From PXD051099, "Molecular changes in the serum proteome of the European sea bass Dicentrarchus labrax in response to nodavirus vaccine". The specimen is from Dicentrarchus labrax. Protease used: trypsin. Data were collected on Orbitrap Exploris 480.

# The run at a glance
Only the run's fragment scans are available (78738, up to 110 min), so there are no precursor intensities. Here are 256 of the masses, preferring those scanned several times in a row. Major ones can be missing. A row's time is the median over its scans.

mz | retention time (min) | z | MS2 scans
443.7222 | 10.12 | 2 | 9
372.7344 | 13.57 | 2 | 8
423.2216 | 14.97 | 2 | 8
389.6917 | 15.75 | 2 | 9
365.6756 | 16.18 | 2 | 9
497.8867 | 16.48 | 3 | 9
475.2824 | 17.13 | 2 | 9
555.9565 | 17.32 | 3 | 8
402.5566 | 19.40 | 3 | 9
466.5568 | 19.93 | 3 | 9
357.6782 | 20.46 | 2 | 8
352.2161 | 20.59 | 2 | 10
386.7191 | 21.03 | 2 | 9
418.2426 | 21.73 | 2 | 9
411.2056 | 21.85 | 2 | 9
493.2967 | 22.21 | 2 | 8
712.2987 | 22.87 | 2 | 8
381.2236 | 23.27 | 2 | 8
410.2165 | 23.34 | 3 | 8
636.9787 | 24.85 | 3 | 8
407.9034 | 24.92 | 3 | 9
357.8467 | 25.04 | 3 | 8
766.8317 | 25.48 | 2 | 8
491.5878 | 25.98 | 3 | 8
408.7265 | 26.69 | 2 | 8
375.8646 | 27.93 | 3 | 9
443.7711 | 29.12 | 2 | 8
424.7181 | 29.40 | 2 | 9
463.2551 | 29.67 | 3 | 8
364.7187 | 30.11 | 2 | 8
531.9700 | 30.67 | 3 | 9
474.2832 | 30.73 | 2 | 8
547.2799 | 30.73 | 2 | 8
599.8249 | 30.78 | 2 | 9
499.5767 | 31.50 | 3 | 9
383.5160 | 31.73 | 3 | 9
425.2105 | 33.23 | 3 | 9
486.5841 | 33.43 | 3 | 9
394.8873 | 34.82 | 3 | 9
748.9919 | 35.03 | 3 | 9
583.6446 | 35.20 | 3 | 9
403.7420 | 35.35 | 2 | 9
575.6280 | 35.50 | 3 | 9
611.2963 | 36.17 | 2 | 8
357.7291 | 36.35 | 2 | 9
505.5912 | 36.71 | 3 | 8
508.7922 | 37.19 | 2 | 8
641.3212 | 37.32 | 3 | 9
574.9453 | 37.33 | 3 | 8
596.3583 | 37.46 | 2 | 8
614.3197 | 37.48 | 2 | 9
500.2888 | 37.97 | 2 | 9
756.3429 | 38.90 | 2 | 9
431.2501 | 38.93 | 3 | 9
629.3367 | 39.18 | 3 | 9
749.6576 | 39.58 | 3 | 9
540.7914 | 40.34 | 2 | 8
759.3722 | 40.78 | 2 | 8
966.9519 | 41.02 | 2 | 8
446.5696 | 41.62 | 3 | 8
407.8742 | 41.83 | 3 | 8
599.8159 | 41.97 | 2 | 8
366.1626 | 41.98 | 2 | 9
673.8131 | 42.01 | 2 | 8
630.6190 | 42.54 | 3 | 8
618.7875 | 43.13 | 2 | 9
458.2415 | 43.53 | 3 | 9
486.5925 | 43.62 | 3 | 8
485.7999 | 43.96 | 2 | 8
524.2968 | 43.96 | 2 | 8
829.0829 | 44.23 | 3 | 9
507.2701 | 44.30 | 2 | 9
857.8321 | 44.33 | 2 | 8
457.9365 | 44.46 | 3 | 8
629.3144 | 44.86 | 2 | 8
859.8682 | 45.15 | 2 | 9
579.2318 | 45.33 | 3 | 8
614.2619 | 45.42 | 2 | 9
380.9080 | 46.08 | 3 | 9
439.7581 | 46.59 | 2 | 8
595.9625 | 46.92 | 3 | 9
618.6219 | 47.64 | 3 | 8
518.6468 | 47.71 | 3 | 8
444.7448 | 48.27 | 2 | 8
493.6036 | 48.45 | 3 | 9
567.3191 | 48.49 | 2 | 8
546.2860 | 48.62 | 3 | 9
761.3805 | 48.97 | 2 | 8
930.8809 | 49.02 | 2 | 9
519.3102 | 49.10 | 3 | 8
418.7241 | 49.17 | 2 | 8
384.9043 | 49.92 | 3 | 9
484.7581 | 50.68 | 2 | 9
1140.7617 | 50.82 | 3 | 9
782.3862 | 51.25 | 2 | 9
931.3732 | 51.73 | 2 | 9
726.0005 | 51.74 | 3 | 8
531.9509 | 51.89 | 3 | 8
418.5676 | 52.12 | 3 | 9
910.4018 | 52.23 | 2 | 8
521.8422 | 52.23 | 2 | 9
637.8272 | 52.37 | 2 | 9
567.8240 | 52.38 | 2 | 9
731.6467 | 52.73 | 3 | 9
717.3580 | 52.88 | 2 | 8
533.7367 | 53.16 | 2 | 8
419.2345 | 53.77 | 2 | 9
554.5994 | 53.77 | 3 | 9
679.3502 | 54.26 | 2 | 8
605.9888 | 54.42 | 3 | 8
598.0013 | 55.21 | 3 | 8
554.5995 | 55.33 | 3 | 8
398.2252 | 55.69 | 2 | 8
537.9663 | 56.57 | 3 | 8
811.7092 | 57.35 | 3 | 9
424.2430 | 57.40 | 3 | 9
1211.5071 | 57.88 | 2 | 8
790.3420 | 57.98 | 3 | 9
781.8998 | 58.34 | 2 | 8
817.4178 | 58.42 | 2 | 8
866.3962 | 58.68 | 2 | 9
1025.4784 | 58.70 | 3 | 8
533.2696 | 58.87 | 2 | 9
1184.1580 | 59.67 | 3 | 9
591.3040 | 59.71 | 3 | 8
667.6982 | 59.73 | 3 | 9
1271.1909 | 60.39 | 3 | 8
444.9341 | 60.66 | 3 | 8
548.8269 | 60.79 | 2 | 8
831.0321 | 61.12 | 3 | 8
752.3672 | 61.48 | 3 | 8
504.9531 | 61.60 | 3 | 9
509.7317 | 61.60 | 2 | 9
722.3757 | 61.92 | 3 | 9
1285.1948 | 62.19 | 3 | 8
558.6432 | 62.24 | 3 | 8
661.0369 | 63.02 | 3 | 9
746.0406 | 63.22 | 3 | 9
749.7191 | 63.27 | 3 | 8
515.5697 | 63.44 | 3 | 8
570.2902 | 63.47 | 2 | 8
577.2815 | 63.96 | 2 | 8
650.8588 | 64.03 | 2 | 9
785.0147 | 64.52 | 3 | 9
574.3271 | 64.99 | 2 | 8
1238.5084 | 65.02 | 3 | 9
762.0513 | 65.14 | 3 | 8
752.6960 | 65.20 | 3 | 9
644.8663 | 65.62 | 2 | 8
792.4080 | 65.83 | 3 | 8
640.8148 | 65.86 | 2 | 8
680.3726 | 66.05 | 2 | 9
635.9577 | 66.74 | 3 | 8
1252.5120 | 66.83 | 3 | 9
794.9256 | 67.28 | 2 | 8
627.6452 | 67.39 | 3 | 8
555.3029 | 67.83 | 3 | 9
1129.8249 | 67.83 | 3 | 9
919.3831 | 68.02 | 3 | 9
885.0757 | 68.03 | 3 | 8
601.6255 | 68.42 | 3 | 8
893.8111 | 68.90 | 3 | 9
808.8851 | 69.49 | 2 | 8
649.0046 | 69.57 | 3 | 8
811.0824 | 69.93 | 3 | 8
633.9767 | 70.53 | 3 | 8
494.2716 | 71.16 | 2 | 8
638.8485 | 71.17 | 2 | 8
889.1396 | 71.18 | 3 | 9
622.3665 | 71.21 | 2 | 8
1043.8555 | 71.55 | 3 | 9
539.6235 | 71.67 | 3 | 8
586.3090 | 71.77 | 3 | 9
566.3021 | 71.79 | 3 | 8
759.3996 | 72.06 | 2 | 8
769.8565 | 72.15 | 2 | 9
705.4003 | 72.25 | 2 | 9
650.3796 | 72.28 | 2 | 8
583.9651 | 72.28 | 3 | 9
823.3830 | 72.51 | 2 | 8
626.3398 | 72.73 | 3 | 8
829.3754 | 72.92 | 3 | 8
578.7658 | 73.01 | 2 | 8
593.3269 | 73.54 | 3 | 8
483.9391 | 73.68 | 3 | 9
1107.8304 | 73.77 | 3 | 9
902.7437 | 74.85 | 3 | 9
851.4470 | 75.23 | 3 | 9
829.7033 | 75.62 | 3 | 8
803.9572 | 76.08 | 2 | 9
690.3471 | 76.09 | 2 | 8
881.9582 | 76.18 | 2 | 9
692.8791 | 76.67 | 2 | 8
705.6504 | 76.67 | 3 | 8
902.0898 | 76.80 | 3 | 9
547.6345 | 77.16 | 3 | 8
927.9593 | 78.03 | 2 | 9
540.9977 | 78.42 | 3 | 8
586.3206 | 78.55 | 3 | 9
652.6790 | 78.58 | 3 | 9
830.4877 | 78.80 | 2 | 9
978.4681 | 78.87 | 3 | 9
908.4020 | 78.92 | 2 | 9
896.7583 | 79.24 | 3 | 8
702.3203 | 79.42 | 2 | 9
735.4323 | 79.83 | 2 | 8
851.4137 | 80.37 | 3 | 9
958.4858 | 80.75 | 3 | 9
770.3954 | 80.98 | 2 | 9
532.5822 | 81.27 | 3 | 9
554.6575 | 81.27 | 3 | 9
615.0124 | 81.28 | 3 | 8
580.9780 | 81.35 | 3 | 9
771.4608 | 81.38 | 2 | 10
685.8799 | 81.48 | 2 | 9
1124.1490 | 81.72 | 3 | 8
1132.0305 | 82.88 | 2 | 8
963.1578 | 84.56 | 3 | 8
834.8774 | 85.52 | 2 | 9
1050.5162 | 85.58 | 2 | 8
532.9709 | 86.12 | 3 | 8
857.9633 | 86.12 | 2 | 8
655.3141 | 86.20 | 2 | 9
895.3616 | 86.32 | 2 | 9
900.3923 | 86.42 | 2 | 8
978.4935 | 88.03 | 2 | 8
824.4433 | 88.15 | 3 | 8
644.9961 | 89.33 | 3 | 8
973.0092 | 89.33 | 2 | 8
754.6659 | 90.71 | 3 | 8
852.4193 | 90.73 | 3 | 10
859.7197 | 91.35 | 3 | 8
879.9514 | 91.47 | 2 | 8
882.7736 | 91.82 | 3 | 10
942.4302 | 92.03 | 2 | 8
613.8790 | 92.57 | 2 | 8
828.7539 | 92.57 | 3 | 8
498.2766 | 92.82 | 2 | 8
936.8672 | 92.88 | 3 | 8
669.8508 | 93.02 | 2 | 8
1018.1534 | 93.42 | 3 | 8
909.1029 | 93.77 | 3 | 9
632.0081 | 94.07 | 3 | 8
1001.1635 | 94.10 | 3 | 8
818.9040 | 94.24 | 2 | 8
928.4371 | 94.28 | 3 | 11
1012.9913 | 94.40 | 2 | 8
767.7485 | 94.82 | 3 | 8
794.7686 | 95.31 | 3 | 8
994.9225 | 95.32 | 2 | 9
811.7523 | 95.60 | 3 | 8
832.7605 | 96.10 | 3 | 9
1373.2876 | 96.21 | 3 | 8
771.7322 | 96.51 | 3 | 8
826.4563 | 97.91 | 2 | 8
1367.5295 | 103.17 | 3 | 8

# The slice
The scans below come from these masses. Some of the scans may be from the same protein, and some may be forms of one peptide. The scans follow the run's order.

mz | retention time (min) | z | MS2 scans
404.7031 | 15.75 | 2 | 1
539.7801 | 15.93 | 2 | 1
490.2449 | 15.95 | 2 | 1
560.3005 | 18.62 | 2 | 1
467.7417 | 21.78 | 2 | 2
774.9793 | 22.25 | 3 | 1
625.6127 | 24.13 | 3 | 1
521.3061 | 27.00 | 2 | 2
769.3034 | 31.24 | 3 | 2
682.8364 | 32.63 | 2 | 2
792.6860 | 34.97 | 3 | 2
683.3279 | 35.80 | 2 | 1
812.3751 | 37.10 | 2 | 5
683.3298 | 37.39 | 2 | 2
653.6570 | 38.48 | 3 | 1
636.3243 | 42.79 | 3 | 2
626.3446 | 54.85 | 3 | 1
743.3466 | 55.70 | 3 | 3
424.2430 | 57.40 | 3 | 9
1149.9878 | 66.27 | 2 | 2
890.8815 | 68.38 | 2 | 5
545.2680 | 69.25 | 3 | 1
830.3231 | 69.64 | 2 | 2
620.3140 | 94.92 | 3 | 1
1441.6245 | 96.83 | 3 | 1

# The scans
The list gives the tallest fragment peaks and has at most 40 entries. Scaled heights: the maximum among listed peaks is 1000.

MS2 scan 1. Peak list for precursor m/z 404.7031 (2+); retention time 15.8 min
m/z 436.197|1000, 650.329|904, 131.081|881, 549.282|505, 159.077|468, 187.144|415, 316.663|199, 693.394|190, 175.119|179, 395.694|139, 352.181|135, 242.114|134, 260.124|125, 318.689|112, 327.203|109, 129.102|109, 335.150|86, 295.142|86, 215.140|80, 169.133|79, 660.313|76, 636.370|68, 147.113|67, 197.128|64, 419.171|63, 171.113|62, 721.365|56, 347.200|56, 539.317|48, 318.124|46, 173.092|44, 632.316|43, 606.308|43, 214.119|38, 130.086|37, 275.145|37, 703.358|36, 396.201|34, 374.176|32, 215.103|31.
Peak labels: 436.197: y3, 650.329: y5, 131.081: a2, 549.282: y4, 159.077: b2, 187.144: internal TI-28, 316.663: y5-18(2+), 175.119: y1, 395.694: p-18(2+), 352.181: y6-18(2+), 242.114: b3-18, 260.124: b3, 335.150: y2, 215.140: internal TI, 197.128: internal TI-18, 419.171: y3-17, 721.365: y6, 318.124: y2-17, 173.092: internal AT, 632.316: y5-18, 275.145: y4(2+), 703.358: y6-18
ID: SATITC[+57.0215]R
Probability: 0.99

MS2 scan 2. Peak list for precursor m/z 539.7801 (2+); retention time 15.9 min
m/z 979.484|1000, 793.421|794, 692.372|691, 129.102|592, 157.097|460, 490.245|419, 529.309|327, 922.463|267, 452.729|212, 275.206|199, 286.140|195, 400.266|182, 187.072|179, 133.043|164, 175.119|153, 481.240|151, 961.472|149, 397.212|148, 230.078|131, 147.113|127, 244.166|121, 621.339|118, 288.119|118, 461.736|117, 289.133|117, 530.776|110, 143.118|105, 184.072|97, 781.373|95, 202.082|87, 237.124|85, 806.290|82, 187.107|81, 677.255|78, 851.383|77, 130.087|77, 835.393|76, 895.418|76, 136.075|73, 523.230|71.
Peak labels: 979.484: y8, 793.421: y6, 692.372: y5, 129.102: a2, 157.097: b2, 490.245: y8(2+), 529.309: y4, 922.463: y7, 452.729: y7-18(2+), 286.140: b3, 400.266: y3, 187.072: internal GE, 481.240: y8-18(2+), 961.472: y8-18, 397.212: y6(2+), 147.113: y1, 244.166: y2, 288.119: internal GET, 461.736: y7(2+), 530.776: p-18(2+), 130.087: y1-17, 835.393: b7, 136.075: imm Y
ID: VGETYERPK
Probability: 0.99

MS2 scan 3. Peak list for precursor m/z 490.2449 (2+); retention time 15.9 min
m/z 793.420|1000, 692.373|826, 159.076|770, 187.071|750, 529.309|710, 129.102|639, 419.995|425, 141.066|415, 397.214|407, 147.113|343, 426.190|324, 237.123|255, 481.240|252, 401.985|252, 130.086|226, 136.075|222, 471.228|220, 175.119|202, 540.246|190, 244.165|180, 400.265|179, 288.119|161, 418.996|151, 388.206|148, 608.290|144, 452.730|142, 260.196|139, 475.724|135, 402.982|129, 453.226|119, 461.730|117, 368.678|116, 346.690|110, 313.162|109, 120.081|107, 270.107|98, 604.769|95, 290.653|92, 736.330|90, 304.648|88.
Against scan 2, this peptide measures about 99.07 Da lighter. Shared peaks include scan 2's y1, y2, y3, y4, y5, y6, y6(2+) and y7(2+). Shifted by that mass: that scan's b3 to 187.071 (b2 here), b7 to 736.330 (b6 here).
Peak labels: 793.420: y6, 692.373: y5, 159.076: a2, 187.071: b2, 529.309: y4, 129.102: y1-18, 397.214: y6(2+), 147.113: y1, 481.240: p-18(2+), 130.086: y1-17, 136.075: imm Y, 244.165: y2, 400.265: y3, 288.119: b3, 388.206: y6-18(2+), 452.730: y7-18(2+), 453.226: y7-17(2+), 461.730: y7(2+), 346.690: y5(2+), 270.107: b3-18, 736.330: b6
ID: GETYERPK
Probability: 0.99

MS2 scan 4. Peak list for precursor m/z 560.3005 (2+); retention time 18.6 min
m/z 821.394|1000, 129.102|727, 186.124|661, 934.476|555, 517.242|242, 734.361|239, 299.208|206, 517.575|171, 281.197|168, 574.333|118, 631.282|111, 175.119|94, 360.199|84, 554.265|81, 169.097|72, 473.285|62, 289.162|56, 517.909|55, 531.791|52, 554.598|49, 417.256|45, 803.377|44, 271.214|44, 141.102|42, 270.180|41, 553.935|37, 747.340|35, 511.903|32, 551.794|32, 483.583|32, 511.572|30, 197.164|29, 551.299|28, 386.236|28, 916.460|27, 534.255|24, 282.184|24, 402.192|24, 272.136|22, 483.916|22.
Peak labels: 821.394: y7, 186.124: b2, 934.476: y8, 734.361: y6, 299.208: b3, 281.197: b3-18, 574.333: y5, 175.119: y1, 360.199: y3, 169.097: b2-17, 473.285: y4, 289.162: y2, 531.791: y9(2+), 803.377: y7-18, 271.214: a3, 551.299: p-18(2+), 386.236: b4, 916.460: y8-18, 282.184: b3-17, 402.192: y7-18(2+), 272.136: y2-17
ID: GKISC[+57.0215]TIANR
Probability: 0.99

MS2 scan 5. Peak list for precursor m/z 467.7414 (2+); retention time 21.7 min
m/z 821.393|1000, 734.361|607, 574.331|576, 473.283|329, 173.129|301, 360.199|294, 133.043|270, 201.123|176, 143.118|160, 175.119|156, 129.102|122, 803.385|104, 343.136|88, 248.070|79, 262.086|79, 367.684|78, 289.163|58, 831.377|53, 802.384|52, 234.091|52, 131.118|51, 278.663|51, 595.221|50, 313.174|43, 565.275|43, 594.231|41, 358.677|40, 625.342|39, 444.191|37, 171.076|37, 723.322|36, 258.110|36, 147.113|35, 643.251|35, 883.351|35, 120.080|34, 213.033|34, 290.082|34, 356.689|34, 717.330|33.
Against scan 4, this peptide measures about 185.12 Da lighter. The peaks in common include that scan's y1, y2, y3, y4, y5, y6 and y7. Moved by the same mass: scan 4's b4 to 201.123 (b2 here).
Peak labels: 821.393: y7, 734.361: y6, 574.331: y5, 473.283: y4, 173.129: a2, 360.199: y3, 133.043: imm C(cam), 201.123: b2, 175.119: y1, 803.385: y7-18, 248.070: internal SC[+57.0215], 262.086: internal C[+57.0215]T, 367.684: y6(2+), 289.163: y2, 234.091: internal C[+57.0215]T-28, 278.663: y5-18(2+), 358.677: y6-18(2+), 444.191: b4-18, 717.330: y6-17
ID: ISC[+57.0215]TIANR
Probability: 0.99

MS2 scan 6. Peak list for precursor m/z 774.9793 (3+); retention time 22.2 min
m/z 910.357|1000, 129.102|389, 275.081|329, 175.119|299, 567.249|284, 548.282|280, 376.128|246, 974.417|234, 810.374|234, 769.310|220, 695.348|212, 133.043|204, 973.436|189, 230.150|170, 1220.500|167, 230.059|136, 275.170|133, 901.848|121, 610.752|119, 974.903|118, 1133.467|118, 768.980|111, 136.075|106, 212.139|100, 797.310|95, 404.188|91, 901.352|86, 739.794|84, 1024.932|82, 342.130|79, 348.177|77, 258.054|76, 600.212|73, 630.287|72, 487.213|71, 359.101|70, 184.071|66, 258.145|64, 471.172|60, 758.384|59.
Peak labels: 910.357: y14(2+), 275.081: b2, 175.119: y1, 567.249: y4, 376.128: b3, 810.374: y6, 769.310: p-17(3+), 695.348: y5, 133.043: a1, 973.436: y7, 230.150: internal TK, 1220.500: y9, 901.848: y14-17(2+), 610.752: y9(2+), 1133.467: y8, 768.980: p-18(3+), 136.075: imm Y, 212.139: internal TK-18, 797.310: y12(2+), 404.188: y3, 901.352: y14-18(2+), 739.794: y11(2+), 1024.932: y16(2+), 342.130: internal PED, 348.177: y5(2+), 258.054: b2-17, 600.212: internal PEDEE, 359.101: b3-17, 471.172: internal PEDE
ID: C[+57.0215]NTKPEDEESC[+57.0215]YDKYNDR
Probability: 0.99

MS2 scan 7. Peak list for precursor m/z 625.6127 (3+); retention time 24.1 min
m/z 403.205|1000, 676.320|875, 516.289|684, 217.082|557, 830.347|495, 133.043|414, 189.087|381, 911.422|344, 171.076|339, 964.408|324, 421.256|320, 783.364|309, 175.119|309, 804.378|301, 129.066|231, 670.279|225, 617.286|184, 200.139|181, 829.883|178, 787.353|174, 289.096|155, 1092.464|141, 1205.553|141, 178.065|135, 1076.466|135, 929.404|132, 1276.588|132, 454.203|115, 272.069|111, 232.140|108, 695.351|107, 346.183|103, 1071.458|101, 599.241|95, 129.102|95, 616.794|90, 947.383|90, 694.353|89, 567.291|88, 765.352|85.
Peak labels: 403.205: y4, 676.320: y6, 516.289: y5, 217.082: b2, 133.043: imm C(cam), 189.087: a2, 911.422: b9, 964.408: y8, 783.364: b8, 175.119: y1, 804.378: y7, 670.279: b7, 829.883: y15(2+), 787.353: y7-17, 289.096: internal QC[+57.0215], 1092.464: y9, 1205.553: y10, 1276.588: y11, 232.140: y2, 346.183: y3, 1071.458: b10, 599.241: b6, 947.383: y8-17, 765.352: b8-18
ID: TDTSGHALQC[+57.0215]QC[+57.0215]LGNGR
Probability: 0.99

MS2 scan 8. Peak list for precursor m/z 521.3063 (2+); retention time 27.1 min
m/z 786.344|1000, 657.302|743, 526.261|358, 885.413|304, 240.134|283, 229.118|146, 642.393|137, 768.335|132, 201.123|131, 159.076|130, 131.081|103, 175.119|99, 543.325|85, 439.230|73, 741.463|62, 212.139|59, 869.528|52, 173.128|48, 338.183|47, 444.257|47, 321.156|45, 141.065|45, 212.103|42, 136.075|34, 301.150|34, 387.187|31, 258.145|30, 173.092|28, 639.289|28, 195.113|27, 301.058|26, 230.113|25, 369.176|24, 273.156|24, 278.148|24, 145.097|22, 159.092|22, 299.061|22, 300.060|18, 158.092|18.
Peak labels: 642.393: y6, 175.119: y1, 543.325: y5, 741.463: y7, 869.528: y9, 444.257: y4, 212.103: b3-18, 301.150: b4, 173.092: b2, 230.113: b3, 273.156: a4, 145.097: a2, 158.092: y1-17
ID: ATGAVVVTPAR
Probability: 0.90
Looks chimeric with: GTVEMSTYR, 2+, precursor 522.24. Ions: 159.076: b2, 258.145: b3, 338.183: y2, 387.187: b4, 439.230: y3, 526.261: y4, 657.302: y5, 786.344: y6, 885.413: y7

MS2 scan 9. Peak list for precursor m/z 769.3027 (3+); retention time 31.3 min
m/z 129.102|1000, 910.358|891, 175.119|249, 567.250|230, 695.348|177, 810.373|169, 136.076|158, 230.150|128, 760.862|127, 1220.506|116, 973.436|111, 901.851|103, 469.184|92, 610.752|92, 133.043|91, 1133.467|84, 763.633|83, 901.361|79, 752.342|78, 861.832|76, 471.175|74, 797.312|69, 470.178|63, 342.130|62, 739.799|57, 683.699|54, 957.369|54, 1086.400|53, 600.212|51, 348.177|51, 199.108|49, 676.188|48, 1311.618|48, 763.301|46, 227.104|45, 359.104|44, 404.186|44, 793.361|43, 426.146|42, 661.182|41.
Compared with scan 6, this peptide measures about 17.03 Da lighter. Shared peaks include that scan's y6, y7, y8, y9, y9(2+), y11(2+), y12(2+) and y14(2+). Moved by the same mass: scan 6's b3 to 359.104.
Peak labels: 910.358: y14(2+), 175.119: y1, 567.250: y4, 695.348: y5, 810.373: y6, 136.076: imm Y, 230.150: internal TK, 1220.506: y9, 973.436: y7, 901.851: y14-17(2+), 469.184: b4-18, 610.752: y9(2+), 133.043: a1, 1133.467: y8, 763.633: p-17(3+), 901.361: y14-18(2+), 861.832: y13(2+), 471.175: internal PEDE, 797.312: y12(2+), 470.178: b4-17, 342.130: internal PED, 739.799: y11(2+), 957.369: b8, 1086.400: b9, 600.212: internal PEDEE, 348.177: y5(2+), 199.108: internal PE-28, 763.301: p-18(3+), 227.104: internal PE, 359.104: b3, 404.186: y3
ID: C[+57.0215]N[-17.0265]TKPEDEESC[+57.0215]YDKYNDR
Probability: 0.70

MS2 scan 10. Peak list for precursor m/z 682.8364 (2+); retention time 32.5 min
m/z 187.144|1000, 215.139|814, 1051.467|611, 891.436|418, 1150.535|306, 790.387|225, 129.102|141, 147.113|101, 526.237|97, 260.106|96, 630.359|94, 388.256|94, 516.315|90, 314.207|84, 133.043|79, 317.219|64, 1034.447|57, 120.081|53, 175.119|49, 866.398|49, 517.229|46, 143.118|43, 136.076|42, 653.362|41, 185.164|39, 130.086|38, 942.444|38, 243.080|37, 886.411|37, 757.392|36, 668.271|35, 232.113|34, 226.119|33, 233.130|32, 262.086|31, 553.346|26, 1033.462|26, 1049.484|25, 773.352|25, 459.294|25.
Peak labels: 187.144: a2, 215.139: b2, 1051.467: y10, 891.436: y9, 1150.535: y11, 790.387: y8, 129.102: y1-18, 147.113: y1, 526.237: y10(2+), 260.106: internal VC[+57.0215], 630.359: y7, 388.256: y4, 516.315: y6, 314.207: b3, 133.043: imm C(cam), 317.219: y3, 1034.447: y10-17, 517.229: y10-18(2+), 130.086: y1-17, 232.113: internal VC[+57.0215]-28, 262.086: internal C[+57.0215]T, 1033.462: y10-18, 459.294: y5
ID: TLVC[+57.0215]TC[+57.0215]NGAAGIK
Probability: 0.99

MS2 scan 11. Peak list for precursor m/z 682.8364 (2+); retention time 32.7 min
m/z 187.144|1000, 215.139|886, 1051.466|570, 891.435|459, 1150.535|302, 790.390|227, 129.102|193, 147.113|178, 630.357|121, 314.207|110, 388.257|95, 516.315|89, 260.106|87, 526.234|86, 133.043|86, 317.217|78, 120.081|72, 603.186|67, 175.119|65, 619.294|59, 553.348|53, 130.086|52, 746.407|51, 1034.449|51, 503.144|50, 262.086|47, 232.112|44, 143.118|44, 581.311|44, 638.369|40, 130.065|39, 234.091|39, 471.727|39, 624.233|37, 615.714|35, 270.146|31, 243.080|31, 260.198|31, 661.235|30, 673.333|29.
The same precursor as scan 10 and at about the same time. Recurring here: that scan's y4, y6, y7, y8, y9, y10, y10(2+) and y11.
Peak labels: 187.144: a2, 215.139: b2, 1051.466: y10, 891.435: y9, 1150.535: y11, 790.390: y8, 129.102: y1-18, 147.113: y1, 630.357: y7, 314.207: b3, 388.257: y4, 516.315: y6, 260.106: internal VC[+57.0215], 526.234: y10(2+), 133.043: imm C(cam), 317.217: y3, 130.086: y1-17, 1034.449: y10-17, 262.086: internal C[+57.0215]T, 232.112: internal VC[+57.0215]-28, 234.091: internal C[+57.0215]T-28, 260.198: y2
ID: TLVC[+57.0215]TC[+57.0215]NGAAGIK
Probability: 0.99

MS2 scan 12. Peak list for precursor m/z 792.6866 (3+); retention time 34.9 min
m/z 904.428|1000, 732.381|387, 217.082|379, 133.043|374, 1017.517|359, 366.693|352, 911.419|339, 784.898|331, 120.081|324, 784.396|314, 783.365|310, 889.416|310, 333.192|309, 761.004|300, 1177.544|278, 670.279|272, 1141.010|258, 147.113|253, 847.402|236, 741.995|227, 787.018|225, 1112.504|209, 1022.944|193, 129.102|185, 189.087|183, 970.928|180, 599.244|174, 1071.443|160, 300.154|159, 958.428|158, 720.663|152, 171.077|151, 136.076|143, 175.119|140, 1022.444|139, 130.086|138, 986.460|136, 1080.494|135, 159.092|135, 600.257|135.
Against scan 7, this peptide measures about 501.22 Da heavier. The peaks in common include scan 7's b2, b6, b7, b8, b9 and b10. Shifted by that mass, divided by the ion's charge: scan 7's y3 to 847.402 (y7 here), y4 to 904.428 (y8 here), y5 to 1017.517 (y9 here), y6 to 1177.544 (y10 here), y15(2+) to 1080.494 (y19(2+) here).
Peak labels: 904.428: y8, 732.381: y6, 217.082: b2, 133.043: imm C(cam), 1017.517: y9, 366.693: y6(2+), 911.419: b9, 783.365: b8, 889.416: y15(2+), 333.192: y2, 1177.544: y10, 670.279: b7, 147.113: y1, 847.402: y7, 787.018: p-17(3+), 1022.944: b19(2+)+i, 129.102: y1-18, 189.087: a2, 599.244: b6, 1071.443: b10, 720.663: y19(3+), 1022.444: b19(2+), 130.086: y1-17, 986.460: y17(2+), 1080.494: y19(2+), 159.092: imm W, 600.257: b11(2+)
ID: TDTSGHALQC[+57.0215]QC[+57.0215]LGN[+0.9840]GRGEWK
Probability: 0.99

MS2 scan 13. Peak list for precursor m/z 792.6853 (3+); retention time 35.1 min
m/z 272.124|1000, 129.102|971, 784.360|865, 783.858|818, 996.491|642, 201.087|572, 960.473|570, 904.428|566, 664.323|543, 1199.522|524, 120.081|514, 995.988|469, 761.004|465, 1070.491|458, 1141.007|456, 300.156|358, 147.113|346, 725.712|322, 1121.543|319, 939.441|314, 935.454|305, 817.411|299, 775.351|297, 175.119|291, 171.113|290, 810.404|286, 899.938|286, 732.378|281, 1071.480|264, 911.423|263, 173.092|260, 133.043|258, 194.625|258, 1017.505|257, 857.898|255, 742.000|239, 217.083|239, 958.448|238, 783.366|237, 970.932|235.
The same precursor as scan 12 and at about the same time. Recurring here: that scan's b2, b8, b9, y1, y6, y8 and y9.
Peak labels: 129.102: y1-18, 904.428: y8, 1199.522: b11, 147.113: y1, 732.378: y6, 1071.480: y19-18(2+), 911.423: b9, 133.043: imm C(cam), 1017.505: y9, 217.083: b2, 783.366: b8
ID: TDTSGHALQC[+57.0215]QC[+57.0215]LGN[+0.9840]GRGEWK
Probability: 0.85

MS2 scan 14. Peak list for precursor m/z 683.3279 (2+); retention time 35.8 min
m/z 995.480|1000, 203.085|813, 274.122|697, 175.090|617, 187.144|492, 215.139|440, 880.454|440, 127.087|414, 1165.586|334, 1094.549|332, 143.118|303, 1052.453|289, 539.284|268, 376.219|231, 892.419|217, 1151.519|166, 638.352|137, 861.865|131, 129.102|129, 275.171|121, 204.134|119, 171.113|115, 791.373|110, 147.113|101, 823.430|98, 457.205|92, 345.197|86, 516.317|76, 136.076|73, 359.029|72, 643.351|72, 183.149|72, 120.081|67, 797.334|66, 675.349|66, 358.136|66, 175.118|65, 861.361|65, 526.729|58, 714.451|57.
Compared with scan 10, this peptide measures about 0.98 Da heavier. Recurring here: scan 10's b2, y1 and y6. Moved by the same mass, divided by the ion's charge: that scan's y8 to 791.373, y9 to 892.419, y10 to 1052.453, y10(2+) to 526.729, y11 to 1151.519.
Peak labels: 187.144: a2, 215.139: b2, 1052.453: y10, 892.419: y9, 1151.519: y11, 129.102: y1-18, 791.373: y8, 147.113: y1, 516.317: y6, 526.729: y10(2+)
ID: TLVC[+57.0215]TC[+57.0215]N[+0.9840]GAAGIK
Probability: 0.98

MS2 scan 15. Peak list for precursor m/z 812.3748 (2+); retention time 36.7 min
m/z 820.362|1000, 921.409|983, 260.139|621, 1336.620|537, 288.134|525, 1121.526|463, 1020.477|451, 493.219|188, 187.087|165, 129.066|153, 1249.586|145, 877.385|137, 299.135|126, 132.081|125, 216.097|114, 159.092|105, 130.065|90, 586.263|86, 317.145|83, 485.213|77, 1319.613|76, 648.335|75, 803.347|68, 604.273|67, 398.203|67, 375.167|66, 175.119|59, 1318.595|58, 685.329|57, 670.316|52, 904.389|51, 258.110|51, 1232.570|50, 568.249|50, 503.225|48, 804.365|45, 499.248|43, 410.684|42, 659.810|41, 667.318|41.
Peak labels: 820.362: y7, 921.409: y8, 260.139: a2, 1336.620: y12, 288.134: b2, 1121.526: y10, 1020.477: y9, 493.219: y4, 1249.586: y11, 299.135: internal SQT-18, 216.097: internal SQ, 159.092: imm W, 586.263: b5-18, 317.145: internal SQT, 485.213: b4-18, 604.273: b5, 375.167: b3, 175.119: y1, 1318.595: y12-18, 685.329: b6-18, 904.389: y8-17, 503.225: b4, 410.684: y7(2+), 659.810: y12-18(2+)
ID: TWSQTVTPTEGTC[+57.0215]R
Probability: 0.99

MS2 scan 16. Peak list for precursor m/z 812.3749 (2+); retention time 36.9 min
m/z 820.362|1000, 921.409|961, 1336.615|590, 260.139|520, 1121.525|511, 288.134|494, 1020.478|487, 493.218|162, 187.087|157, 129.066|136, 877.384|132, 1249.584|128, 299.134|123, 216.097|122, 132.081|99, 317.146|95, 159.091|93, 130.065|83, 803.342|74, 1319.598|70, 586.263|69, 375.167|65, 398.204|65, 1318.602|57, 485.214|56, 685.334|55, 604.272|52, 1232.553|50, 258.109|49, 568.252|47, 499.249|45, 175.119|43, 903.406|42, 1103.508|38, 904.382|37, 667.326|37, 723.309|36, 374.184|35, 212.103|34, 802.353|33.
The same precursor as scan 15 and at about the same time. Recurring here: that scan's y1, y4, y7, y8, y9, y10, y11 and y12.
Peak labels: 820.362: y7, 921.409: y8, 1336.615: y12, 260.139: a2, 1121.525: y10, 288.134: b2, 1020.478: y9, 493.218: y4, 1249.584: y11, 299.134: internal SQT-18, 216.097: internal SQ, 317.146: internal SQT, 159.091: imm W, 803.342: y7-17, 1319.598: y12-17, 586.263: b5-18, 375.167: b3, 1318.602: y12-18, 485.214: b4-18, 685.334: b6-18, 604.272: b5, 1232.553: y11-17, 175.119: y1, 903.406: y8-18, 1103.508: y10-18, 904.382: y8-17, 723.309: y6, 802.353: y7-18
ID: TWSQTVTPTEGTC[+57.0215]R
Probability: 0.99

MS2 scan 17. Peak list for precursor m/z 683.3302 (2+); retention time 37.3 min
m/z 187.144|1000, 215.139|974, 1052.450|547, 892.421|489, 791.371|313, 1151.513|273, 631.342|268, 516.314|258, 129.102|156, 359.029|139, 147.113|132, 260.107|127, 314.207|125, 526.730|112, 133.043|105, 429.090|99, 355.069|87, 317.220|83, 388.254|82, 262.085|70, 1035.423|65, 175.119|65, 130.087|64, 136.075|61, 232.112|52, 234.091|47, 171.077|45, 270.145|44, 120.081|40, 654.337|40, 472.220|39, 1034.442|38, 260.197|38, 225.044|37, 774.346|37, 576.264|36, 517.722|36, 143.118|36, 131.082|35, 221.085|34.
Same precursor as scan 14. Recurring here: scan 14's b2, y1, y6, y8, y9, y10, y10(2+) and y11.
Peak labels: 187.144: a2, 215.139: b2, 1052.450: y10, 892.421: y9, 791.371: y8, 1151.513: y11, 631.342: y7, 516.314: y6, 129.102: y1-18, 147.113: y1, 260.107: internal VC[+57.0215], 314.207: b3, 526.730: y10(2+), 133.043: imm C(cam), 317.220: y3, 388.254: y4, 262.085: internal C[+57.0215]T, 1035.423: y10-17, 130.087: y1-17, 232.112: internal VC[+57.0215]-28, 234.091: internal C[+57.0215]T-28, 1034.442: y10-18, 260.197: y2, 774.346: y8-17, 576.264: y11(2+), 517.722: y10-18(2+)
ID: TLVC[+57.0215]TC[+57.0215]N[+0.9840]GAAGIK
Probability: 0.99

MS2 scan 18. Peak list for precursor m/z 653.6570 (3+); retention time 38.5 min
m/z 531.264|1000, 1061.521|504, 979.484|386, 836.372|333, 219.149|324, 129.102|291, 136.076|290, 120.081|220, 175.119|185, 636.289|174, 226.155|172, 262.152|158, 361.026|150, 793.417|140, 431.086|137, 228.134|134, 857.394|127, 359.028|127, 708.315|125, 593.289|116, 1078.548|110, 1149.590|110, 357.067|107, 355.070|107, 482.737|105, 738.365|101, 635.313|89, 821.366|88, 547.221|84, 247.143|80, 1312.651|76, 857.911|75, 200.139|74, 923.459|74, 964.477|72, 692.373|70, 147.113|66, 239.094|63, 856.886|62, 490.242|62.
Relative to scan 2, the neutral mass is about 880.40 Da heavier. Recurring here: that scan's y1, y5, y6, y8 and y8(2+).
Peak labels: 531.264: y9-17(2+), 1061.521: y9-17, 979.484: y8, 129.102: y1-18, 136.076: imm Y, 226.155: y2-18, 793.417: y6, 228.134: b2, 1078.548: y9, 1149.590: y10, 738.365: y12(2+), 1312.651: y11, 857.911: y14-17(2+), 200.139: a2, 692.373: y5, 147.113: y1, 490.242: y8(2+)
ID: INQQYYAVGETYERPK
Probability: 0.99

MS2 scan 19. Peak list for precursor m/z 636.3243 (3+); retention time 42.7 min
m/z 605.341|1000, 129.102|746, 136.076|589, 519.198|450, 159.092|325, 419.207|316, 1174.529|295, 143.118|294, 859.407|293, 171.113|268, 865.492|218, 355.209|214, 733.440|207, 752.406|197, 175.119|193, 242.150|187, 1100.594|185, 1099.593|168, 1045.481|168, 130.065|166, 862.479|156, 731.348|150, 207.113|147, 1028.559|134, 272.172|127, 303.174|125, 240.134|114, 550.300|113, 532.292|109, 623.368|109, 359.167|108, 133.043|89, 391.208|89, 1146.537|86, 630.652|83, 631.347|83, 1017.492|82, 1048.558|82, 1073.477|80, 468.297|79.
Peak labels: 605.341: y5, 136.076: imm Y, 159.092: imm W, 1174.529: b9, 143.118: internal LG-28, 859.407: b7, 171.113: internal LG, 733.440: y6, 175.119: y1, 1045.481: b8, 862.479: y7, 731.348: b6, 207.113: a2, 303.174: y5(2+), 391.208: b3, 1146.537: a9, 630.652: p-17(3+), 1017.492: a8, 1048.558: y8
ID: SFRPNEQWEKPYLGR
Probability: 0.99

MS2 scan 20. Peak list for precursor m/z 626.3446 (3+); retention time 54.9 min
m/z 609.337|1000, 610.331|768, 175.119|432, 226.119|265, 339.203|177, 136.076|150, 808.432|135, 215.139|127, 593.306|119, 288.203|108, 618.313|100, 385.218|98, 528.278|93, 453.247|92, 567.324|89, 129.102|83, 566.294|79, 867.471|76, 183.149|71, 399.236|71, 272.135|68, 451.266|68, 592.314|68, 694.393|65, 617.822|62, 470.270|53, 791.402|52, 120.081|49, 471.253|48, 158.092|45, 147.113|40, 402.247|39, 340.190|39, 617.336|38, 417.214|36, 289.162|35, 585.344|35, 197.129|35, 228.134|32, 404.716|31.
Peak labels: 808.432: y15-18(2+), 215.139: a2, 129.102: y1-18, 867.471: y8, 147.113: y1, 340.190: b3, 289.162: y5-17(2+)
ID: EIPIEVSQISSVNHPVK with an M+1 precursor
Probability: 0.35

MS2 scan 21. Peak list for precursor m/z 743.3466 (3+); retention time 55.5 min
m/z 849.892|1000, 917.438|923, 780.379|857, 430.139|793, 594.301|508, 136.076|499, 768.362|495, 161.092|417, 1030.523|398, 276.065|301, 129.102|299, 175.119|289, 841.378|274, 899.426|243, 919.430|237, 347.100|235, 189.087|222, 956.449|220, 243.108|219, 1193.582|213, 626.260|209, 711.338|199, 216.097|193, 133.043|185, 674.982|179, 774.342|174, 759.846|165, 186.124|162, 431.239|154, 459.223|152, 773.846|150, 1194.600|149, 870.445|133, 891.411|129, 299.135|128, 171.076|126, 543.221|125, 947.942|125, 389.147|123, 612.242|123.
Peak labels: 849.892: y12(2+), 917.438: y6, 780.379: y5, 594.301: y4, 136.076: imm Y, 768.362: y11(2+), 161.092: a2, 1030.523: y7, 175.119: y1, 841.378: y12-17(2+), 899.426: y13(2+), 189.087: b2, 956.449: y14(2+), 243.108: internal QN, 1193.582: y8, 711.338: y10(2+), 216.097: internal SQ, 759.846: y11-17(2+), 431.239: y3, 459.223: y6(2+), 299.135: b3-18, 171.076: b2-18, 947.942: y14-17(2+)
ID: TSQNVYNNNYLHWYQQR
Probability: 0.99

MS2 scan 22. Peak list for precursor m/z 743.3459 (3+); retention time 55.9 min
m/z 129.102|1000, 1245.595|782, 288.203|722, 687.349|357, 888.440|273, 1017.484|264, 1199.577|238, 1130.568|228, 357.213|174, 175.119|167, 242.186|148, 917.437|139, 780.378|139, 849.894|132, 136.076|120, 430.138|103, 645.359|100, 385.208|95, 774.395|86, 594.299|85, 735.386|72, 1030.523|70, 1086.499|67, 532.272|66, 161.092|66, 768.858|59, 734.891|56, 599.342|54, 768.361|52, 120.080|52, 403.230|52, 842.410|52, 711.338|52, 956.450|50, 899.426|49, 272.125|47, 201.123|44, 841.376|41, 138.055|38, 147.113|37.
The same precursor as scan 21 and at about the same time. Shared peaks include scan 21's y5, y6, y7, y10(2+), y11(2+), y12(2+), y13(2+) and y14(2+).
Peak labels: 175.119: y1, 917.437: y6, 780.378: y5, 849.894: y12(2+), 136.076: imm Y, 594.299: y4, 1030.523: y7, 161.092: a2, 768.858: y11(2+)+i, 768.361: y11(2+), 711.338: y10(2+), 956.450: y14(2+), 899.426: y13(2+), 841.376: y12-17(2+)
ID: TSQNVYNNNYLHWYQQR
Probability: 0.99

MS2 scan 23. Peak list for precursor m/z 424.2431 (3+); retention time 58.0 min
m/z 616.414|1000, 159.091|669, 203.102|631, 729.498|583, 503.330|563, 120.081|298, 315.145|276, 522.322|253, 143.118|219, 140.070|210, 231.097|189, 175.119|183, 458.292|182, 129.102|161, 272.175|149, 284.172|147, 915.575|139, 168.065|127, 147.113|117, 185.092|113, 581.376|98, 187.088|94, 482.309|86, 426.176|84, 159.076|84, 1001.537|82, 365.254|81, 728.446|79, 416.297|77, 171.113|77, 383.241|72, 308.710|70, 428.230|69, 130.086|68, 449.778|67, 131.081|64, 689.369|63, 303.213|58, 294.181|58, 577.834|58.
Peak labels: 120.081: imm F, 129.102: a2, 284.172: y2, 147.113: y1, 581.376: y5, 482.309: y4, 1001.537: y9, 728.446: y6, 383.241: y3, 130.086: y1-17
ID: VGLSDAFVVVHK
Probability: 0.99

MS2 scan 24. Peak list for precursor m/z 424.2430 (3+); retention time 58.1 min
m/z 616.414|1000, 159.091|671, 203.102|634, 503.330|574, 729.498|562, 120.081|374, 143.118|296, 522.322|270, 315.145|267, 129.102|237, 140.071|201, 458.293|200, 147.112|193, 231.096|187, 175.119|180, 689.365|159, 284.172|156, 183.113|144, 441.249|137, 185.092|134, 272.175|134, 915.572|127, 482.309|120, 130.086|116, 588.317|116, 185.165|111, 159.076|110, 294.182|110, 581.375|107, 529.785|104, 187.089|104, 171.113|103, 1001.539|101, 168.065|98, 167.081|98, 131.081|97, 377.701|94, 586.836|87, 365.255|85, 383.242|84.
Same precursor as scan 23 and at about the same time. Shared peaks include scan 23's y1, y2, y3, y4, y5 and y9.
Peak labels: 120.081: imm F, 129.102: a2, 147.112: y1, 284.172: y2, 482.309: y4, 130.086: y1-17, 581.375: y5, 1001.539: y9, 383.242: y3
ID: VGLSDAFVVVHK
Probability: 0.99

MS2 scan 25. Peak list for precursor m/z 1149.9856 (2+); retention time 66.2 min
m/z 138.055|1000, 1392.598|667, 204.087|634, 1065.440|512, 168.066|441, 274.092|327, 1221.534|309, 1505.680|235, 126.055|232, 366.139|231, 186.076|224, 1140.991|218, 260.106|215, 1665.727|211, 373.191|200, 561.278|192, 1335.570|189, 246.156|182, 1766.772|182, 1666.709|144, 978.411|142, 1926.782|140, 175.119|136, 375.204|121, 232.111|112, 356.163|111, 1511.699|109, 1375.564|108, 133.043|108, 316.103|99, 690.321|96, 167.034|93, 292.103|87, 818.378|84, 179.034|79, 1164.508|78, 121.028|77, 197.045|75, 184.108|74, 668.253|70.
Peak labels: 1392.598: y12, 1065.440: y8, 1221.534: y10, 1505.680: y13, 1140.991: p-18(2+), 260.106: b2, 373.191: b3, 561.278: y4, 1335.570: y11, 246.156: y2, 1766.772: y15, 978.411: y7, 1926.782: y16, 175.119: y1, 232.111: a2, 356.163: b3-17, 1375.564: y12-17, 133.043: imm C(cam), 690.321: y5, 818.378: y6, 1164.508: y9
ID: QMLC[+57.0215]TC[+57.0215]LGNGVSC[+57.0215]QEWEAR
Probability: 0.99

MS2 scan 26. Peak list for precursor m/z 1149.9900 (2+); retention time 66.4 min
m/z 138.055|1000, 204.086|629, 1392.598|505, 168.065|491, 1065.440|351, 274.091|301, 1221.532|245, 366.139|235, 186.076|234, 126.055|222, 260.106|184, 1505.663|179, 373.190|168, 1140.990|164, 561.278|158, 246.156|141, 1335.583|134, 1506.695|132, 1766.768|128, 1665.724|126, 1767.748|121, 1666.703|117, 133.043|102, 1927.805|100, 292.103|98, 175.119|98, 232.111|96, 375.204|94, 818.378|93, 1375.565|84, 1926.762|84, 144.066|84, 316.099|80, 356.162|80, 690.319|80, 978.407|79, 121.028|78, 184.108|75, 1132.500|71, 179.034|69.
Same precursor as scan 25 and at about the same time. Recurring here: scan 25's y7, y8, y10, y11, y12, y13, y15 and y16.
Peak labels: 1392.598: y12, 1065.440: y8, 1221.532: y10, 260.106: b2, 1505.663: y13, 373.190: b3, 1140.990: p-18(2+), 561.278: y4, 246.156: y2, 1335.583: y11, 1766.768: y15, 1665.724: y14, 133.043: imm C(cam), 175.119: y1, 232.111: a2, 375.204: y3, 818.378: y6, 1375.565: y12-17, 1926.762: y16, 356.162: b3-17, 690.319: y5, 978.407: y7
ID: QMLC[+57.0215]TC[+57.0215]LGNGVSC[+57.0215]QEWEAR
Probability: 0.99

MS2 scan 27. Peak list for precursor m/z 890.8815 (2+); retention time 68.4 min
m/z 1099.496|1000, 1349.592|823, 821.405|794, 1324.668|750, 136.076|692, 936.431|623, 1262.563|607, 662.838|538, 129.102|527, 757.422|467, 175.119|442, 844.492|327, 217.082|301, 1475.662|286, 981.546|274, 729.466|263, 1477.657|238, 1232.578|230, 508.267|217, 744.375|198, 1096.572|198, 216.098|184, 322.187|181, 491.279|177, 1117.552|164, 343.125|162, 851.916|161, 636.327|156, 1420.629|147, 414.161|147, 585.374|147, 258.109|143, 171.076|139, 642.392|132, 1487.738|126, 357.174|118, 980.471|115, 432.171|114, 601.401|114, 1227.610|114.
Peak labels: 1099.496: y8, 1349.592: y10, 821.405: y6, 136.076: imm Y, 936.431: y7, 1262.563: y9, 175.119: y1, 217.082: b2, 1477.657: y12, 508.267: y3, 216.098: internal SGA, 322.187: y2, 343.125: b4-18, 636.327: y4, 1420.629: y11, 414.161: b5-18, 432.171: b5
ID: TDSGASYYDGQQWFR
Probability: 0.99

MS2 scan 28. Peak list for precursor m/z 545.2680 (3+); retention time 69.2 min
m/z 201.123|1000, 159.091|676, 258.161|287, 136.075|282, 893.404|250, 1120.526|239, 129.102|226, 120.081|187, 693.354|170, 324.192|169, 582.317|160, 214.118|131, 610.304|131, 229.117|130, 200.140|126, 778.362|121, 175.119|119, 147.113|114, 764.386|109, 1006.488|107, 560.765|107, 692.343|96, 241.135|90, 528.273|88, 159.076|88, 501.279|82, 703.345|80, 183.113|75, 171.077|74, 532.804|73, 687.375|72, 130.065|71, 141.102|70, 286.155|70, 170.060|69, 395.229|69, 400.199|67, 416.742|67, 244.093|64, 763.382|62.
Peak labels: 201.123: a2, 159.091: imm W, 258.161: internal WV-28, 893.404: y7, 1120.526: y9, 129.102: y1-18, 214.118: internal VN, 610.304: y10(2+), 229.117: b2, 778.362: y6, 147.113: y1, 1006.488: y8, 560.765: y9(2+), 703.345: y11(2+), 286.155: internal WV, 400.199: internal WVN, 244.093: internal DQ
ID: DLWVNIDQMDKEK
Probability: 0.99

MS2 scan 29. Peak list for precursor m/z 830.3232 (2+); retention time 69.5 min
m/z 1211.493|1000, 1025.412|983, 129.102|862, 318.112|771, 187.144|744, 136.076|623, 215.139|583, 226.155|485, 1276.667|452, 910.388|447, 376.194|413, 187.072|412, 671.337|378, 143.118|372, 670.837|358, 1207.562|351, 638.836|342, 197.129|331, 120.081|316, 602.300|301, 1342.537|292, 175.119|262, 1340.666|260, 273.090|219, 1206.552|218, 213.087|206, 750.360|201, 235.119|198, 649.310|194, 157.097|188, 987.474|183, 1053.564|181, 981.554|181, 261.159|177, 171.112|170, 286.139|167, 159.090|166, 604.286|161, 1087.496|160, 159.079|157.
Peak labels: 1211.493: y10, 1025.412: y9, 318.112: b3, 910.388: y8, 376.194: y4, 187.072: b2, 1342.537: y11, 175.119: y1, 750.360: y7, 649.310: y6, 159.090: imm W, 159.079: a2
ID: DAMMWDC[+57.0215]TC[+57.0215]IGSGR
Probability: 0.99

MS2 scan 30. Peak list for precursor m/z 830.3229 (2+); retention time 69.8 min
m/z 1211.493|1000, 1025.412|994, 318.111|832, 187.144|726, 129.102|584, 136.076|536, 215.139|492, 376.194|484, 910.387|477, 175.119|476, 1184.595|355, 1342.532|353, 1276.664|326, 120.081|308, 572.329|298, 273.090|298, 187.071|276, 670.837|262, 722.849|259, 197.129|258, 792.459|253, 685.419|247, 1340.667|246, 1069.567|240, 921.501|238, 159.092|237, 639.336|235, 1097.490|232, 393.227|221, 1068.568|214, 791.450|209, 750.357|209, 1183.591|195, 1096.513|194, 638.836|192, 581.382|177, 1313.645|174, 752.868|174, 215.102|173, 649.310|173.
Same precursor as scan 29 and at about the same time. Shared peaks include scan 29's y1, y4, y6, y7, y8, y9, y10 and y11.
Peak labels: 1211.493: y10, 1025.412: y9, 318.111: b3, 376.194: y4, 910.387: y8, 175.119: y1, 1342.532: y11, 187.071: b2, 159.092: imm W, 750.357: y7, 649.310: y6
ID: DAMMWDC[+57.0215]TC[+57.0215]IGSGR
Probability: 0.99

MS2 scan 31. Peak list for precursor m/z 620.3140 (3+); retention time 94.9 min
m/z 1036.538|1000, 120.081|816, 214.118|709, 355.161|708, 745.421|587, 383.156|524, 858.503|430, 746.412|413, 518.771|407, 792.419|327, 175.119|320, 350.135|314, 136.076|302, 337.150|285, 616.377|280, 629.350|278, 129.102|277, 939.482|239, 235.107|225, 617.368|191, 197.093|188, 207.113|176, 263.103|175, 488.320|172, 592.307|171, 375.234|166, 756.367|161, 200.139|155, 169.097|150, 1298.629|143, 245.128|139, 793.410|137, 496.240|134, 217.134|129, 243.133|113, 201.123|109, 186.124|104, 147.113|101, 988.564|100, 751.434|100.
Peak labels: 1036.538: y8, 120.081: imm F, 214.118: b2, 518.771: y8(2+), 792.419: y6, 175.119: y1, 350.135: internal SFD, 136.076: imm Y, 629.350: y5, 939.482: y7, 235.107: internal SF, 197.093: b2-17, 207.113: internal SF-28, 263.103: internal FD, 592.307: y9(2+), 1298.629: y10, 245.128: internal FP, 217.134: internal FP-28, 201.123: internal LS, 186.124: a2
ID: VNLSFDFPFYGHFLR
Probability: 0.99

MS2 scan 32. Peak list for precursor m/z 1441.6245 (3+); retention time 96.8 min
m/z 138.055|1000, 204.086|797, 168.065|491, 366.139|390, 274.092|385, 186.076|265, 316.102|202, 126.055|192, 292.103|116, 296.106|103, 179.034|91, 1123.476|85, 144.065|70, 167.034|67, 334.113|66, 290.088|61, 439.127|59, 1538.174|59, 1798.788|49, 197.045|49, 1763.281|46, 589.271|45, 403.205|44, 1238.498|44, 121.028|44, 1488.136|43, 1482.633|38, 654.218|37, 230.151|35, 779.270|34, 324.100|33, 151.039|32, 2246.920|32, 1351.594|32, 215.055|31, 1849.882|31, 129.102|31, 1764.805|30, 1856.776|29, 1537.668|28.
Peak labels: 296.106: a2, 1123.476: y10, 439.127: b3, 1538.174: y26(2+)+i, 589.271: y6, 403.205: y4, 1238.498: y11, 1488.136: y25(2+), 1482.633: y13, 654.218: b5, 779.270: b7-17, 324.100: b2, 1351.594: y12, 1856.776: y16, 1537.668: y26(2+)
ID: C[+57.0215]YDNTAASSYIVGETWEKPYQGWMMLDC[+57.0215]TC[+57.0215]LGEGNGR with an M+3 precursor
Probability: 0.85

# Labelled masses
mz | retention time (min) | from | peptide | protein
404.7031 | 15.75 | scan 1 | SATITC[+57.0215]R | Ig-like domain-containing protein (A0A8P4GN90)
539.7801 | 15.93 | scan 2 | VGETYERPK | fn1b
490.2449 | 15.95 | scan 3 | GETYERPK | fn1b
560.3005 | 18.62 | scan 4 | GKISC[+57.0215]TIANR | fn1b
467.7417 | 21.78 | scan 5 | ISC[+57.0215]TIANR | fn1b
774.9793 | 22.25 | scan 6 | C[+57.0215]NTKPEDEESC[+57.0215]YDKYNDR | fn1b
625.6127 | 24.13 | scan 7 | TDTSGHALQC[+57.0215]QC[+57.0215]LGNGR | fn1b
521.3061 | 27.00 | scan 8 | ATGAVVVTPAR | fn1b
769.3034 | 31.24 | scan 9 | C[+57.0215]N[-17.0265]TKPEDEESC[+57.0215]YDKYNDR (uncertain) | fn1b, if the peptide is right
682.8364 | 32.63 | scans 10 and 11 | TLVC[+57.0215]TC[+57.0215]NGAAGIK | fn1b
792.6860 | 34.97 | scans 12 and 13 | TDTSGHALQC[+57.0215]QC[+57.0215]LGN[+0.9840]GRGEWK | fn1b
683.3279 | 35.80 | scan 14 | TLVC[+57.0215]TC[+57.0215]N[+0.9840]GAAGIK | fn1b
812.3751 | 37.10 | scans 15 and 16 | TWSQTVTPTEGTC[+57.0215]R | fn1b
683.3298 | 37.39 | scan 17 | TLVC[+57.0215]TC[+57.0215]N[+0.9840]GAAGIK | fn1b
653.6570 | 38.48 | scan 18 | INQQYYAVGETYERPK | a variant or close relative of fn1b
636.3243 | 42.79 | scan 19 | SFRPNEQWEKPYLGR | fn1b
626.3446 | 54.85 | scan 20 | EIPIEVSQISSVNHPVK with an M+1 precursor (only a guess) | plxdc2b, if the peptide is right
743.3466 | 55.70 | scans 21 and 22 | TSQNVYNNNYLHWYQQR | Ig-like domain-containing protein (A0A8P4GN90)
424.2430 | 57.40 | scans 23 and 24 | VGLSDAFVVVHK | plxdc2b
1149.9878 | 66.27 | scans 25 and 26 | QMLC[+57.0215]TC[+57.0215]LGNGVSC[+57.0215]QEWEAR | fn1b
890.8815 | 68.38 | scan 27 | TDSGASYYDGQQWFR | fn1b
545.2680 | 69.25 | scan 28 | DLWVNIDQMDKEK | plxdc2b
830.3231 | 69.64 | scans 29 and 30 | DAMMWDC[+57.0215]TC[+57.0215]IGSGR | fn1b
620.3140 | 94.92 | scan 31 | VNLSFDFPFYGHFLR | plxdc2b
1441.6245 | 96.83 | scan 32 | C[+57.0215]YDNTAASSYIVGETWEKPYQGWMMLDC[+57.0215]TC[+57.0215]LGEGNGR with an M+3 precursor | fn1b

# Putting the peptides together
- Scans 1, 21 and 22: 2 peptides of Ig-like domain-containing protein (A0A8P4GN90). These scans cover residues 38-61 of its 142 residues.
- Scans 2, 3, 4, 5, 6, 7, 8, 10, 11, 12, 13, 14, 15, 16, 17, 18, 19, 25, 26, 27, 29, 30 and 32: 16 peptides of Fibronectin (fn1b, A0A8C4HY70) or of its close relatives. Scan 9 may belong here too.
- Scans 23, 24, 28 and 31: 3 peptides of PSI domain-containing protein (plxdc2b, A0A8C4F6K6). These scans cover residues 124-136, 153-167 and 272-283 of its 554 residues. Scan 20 may belong here too.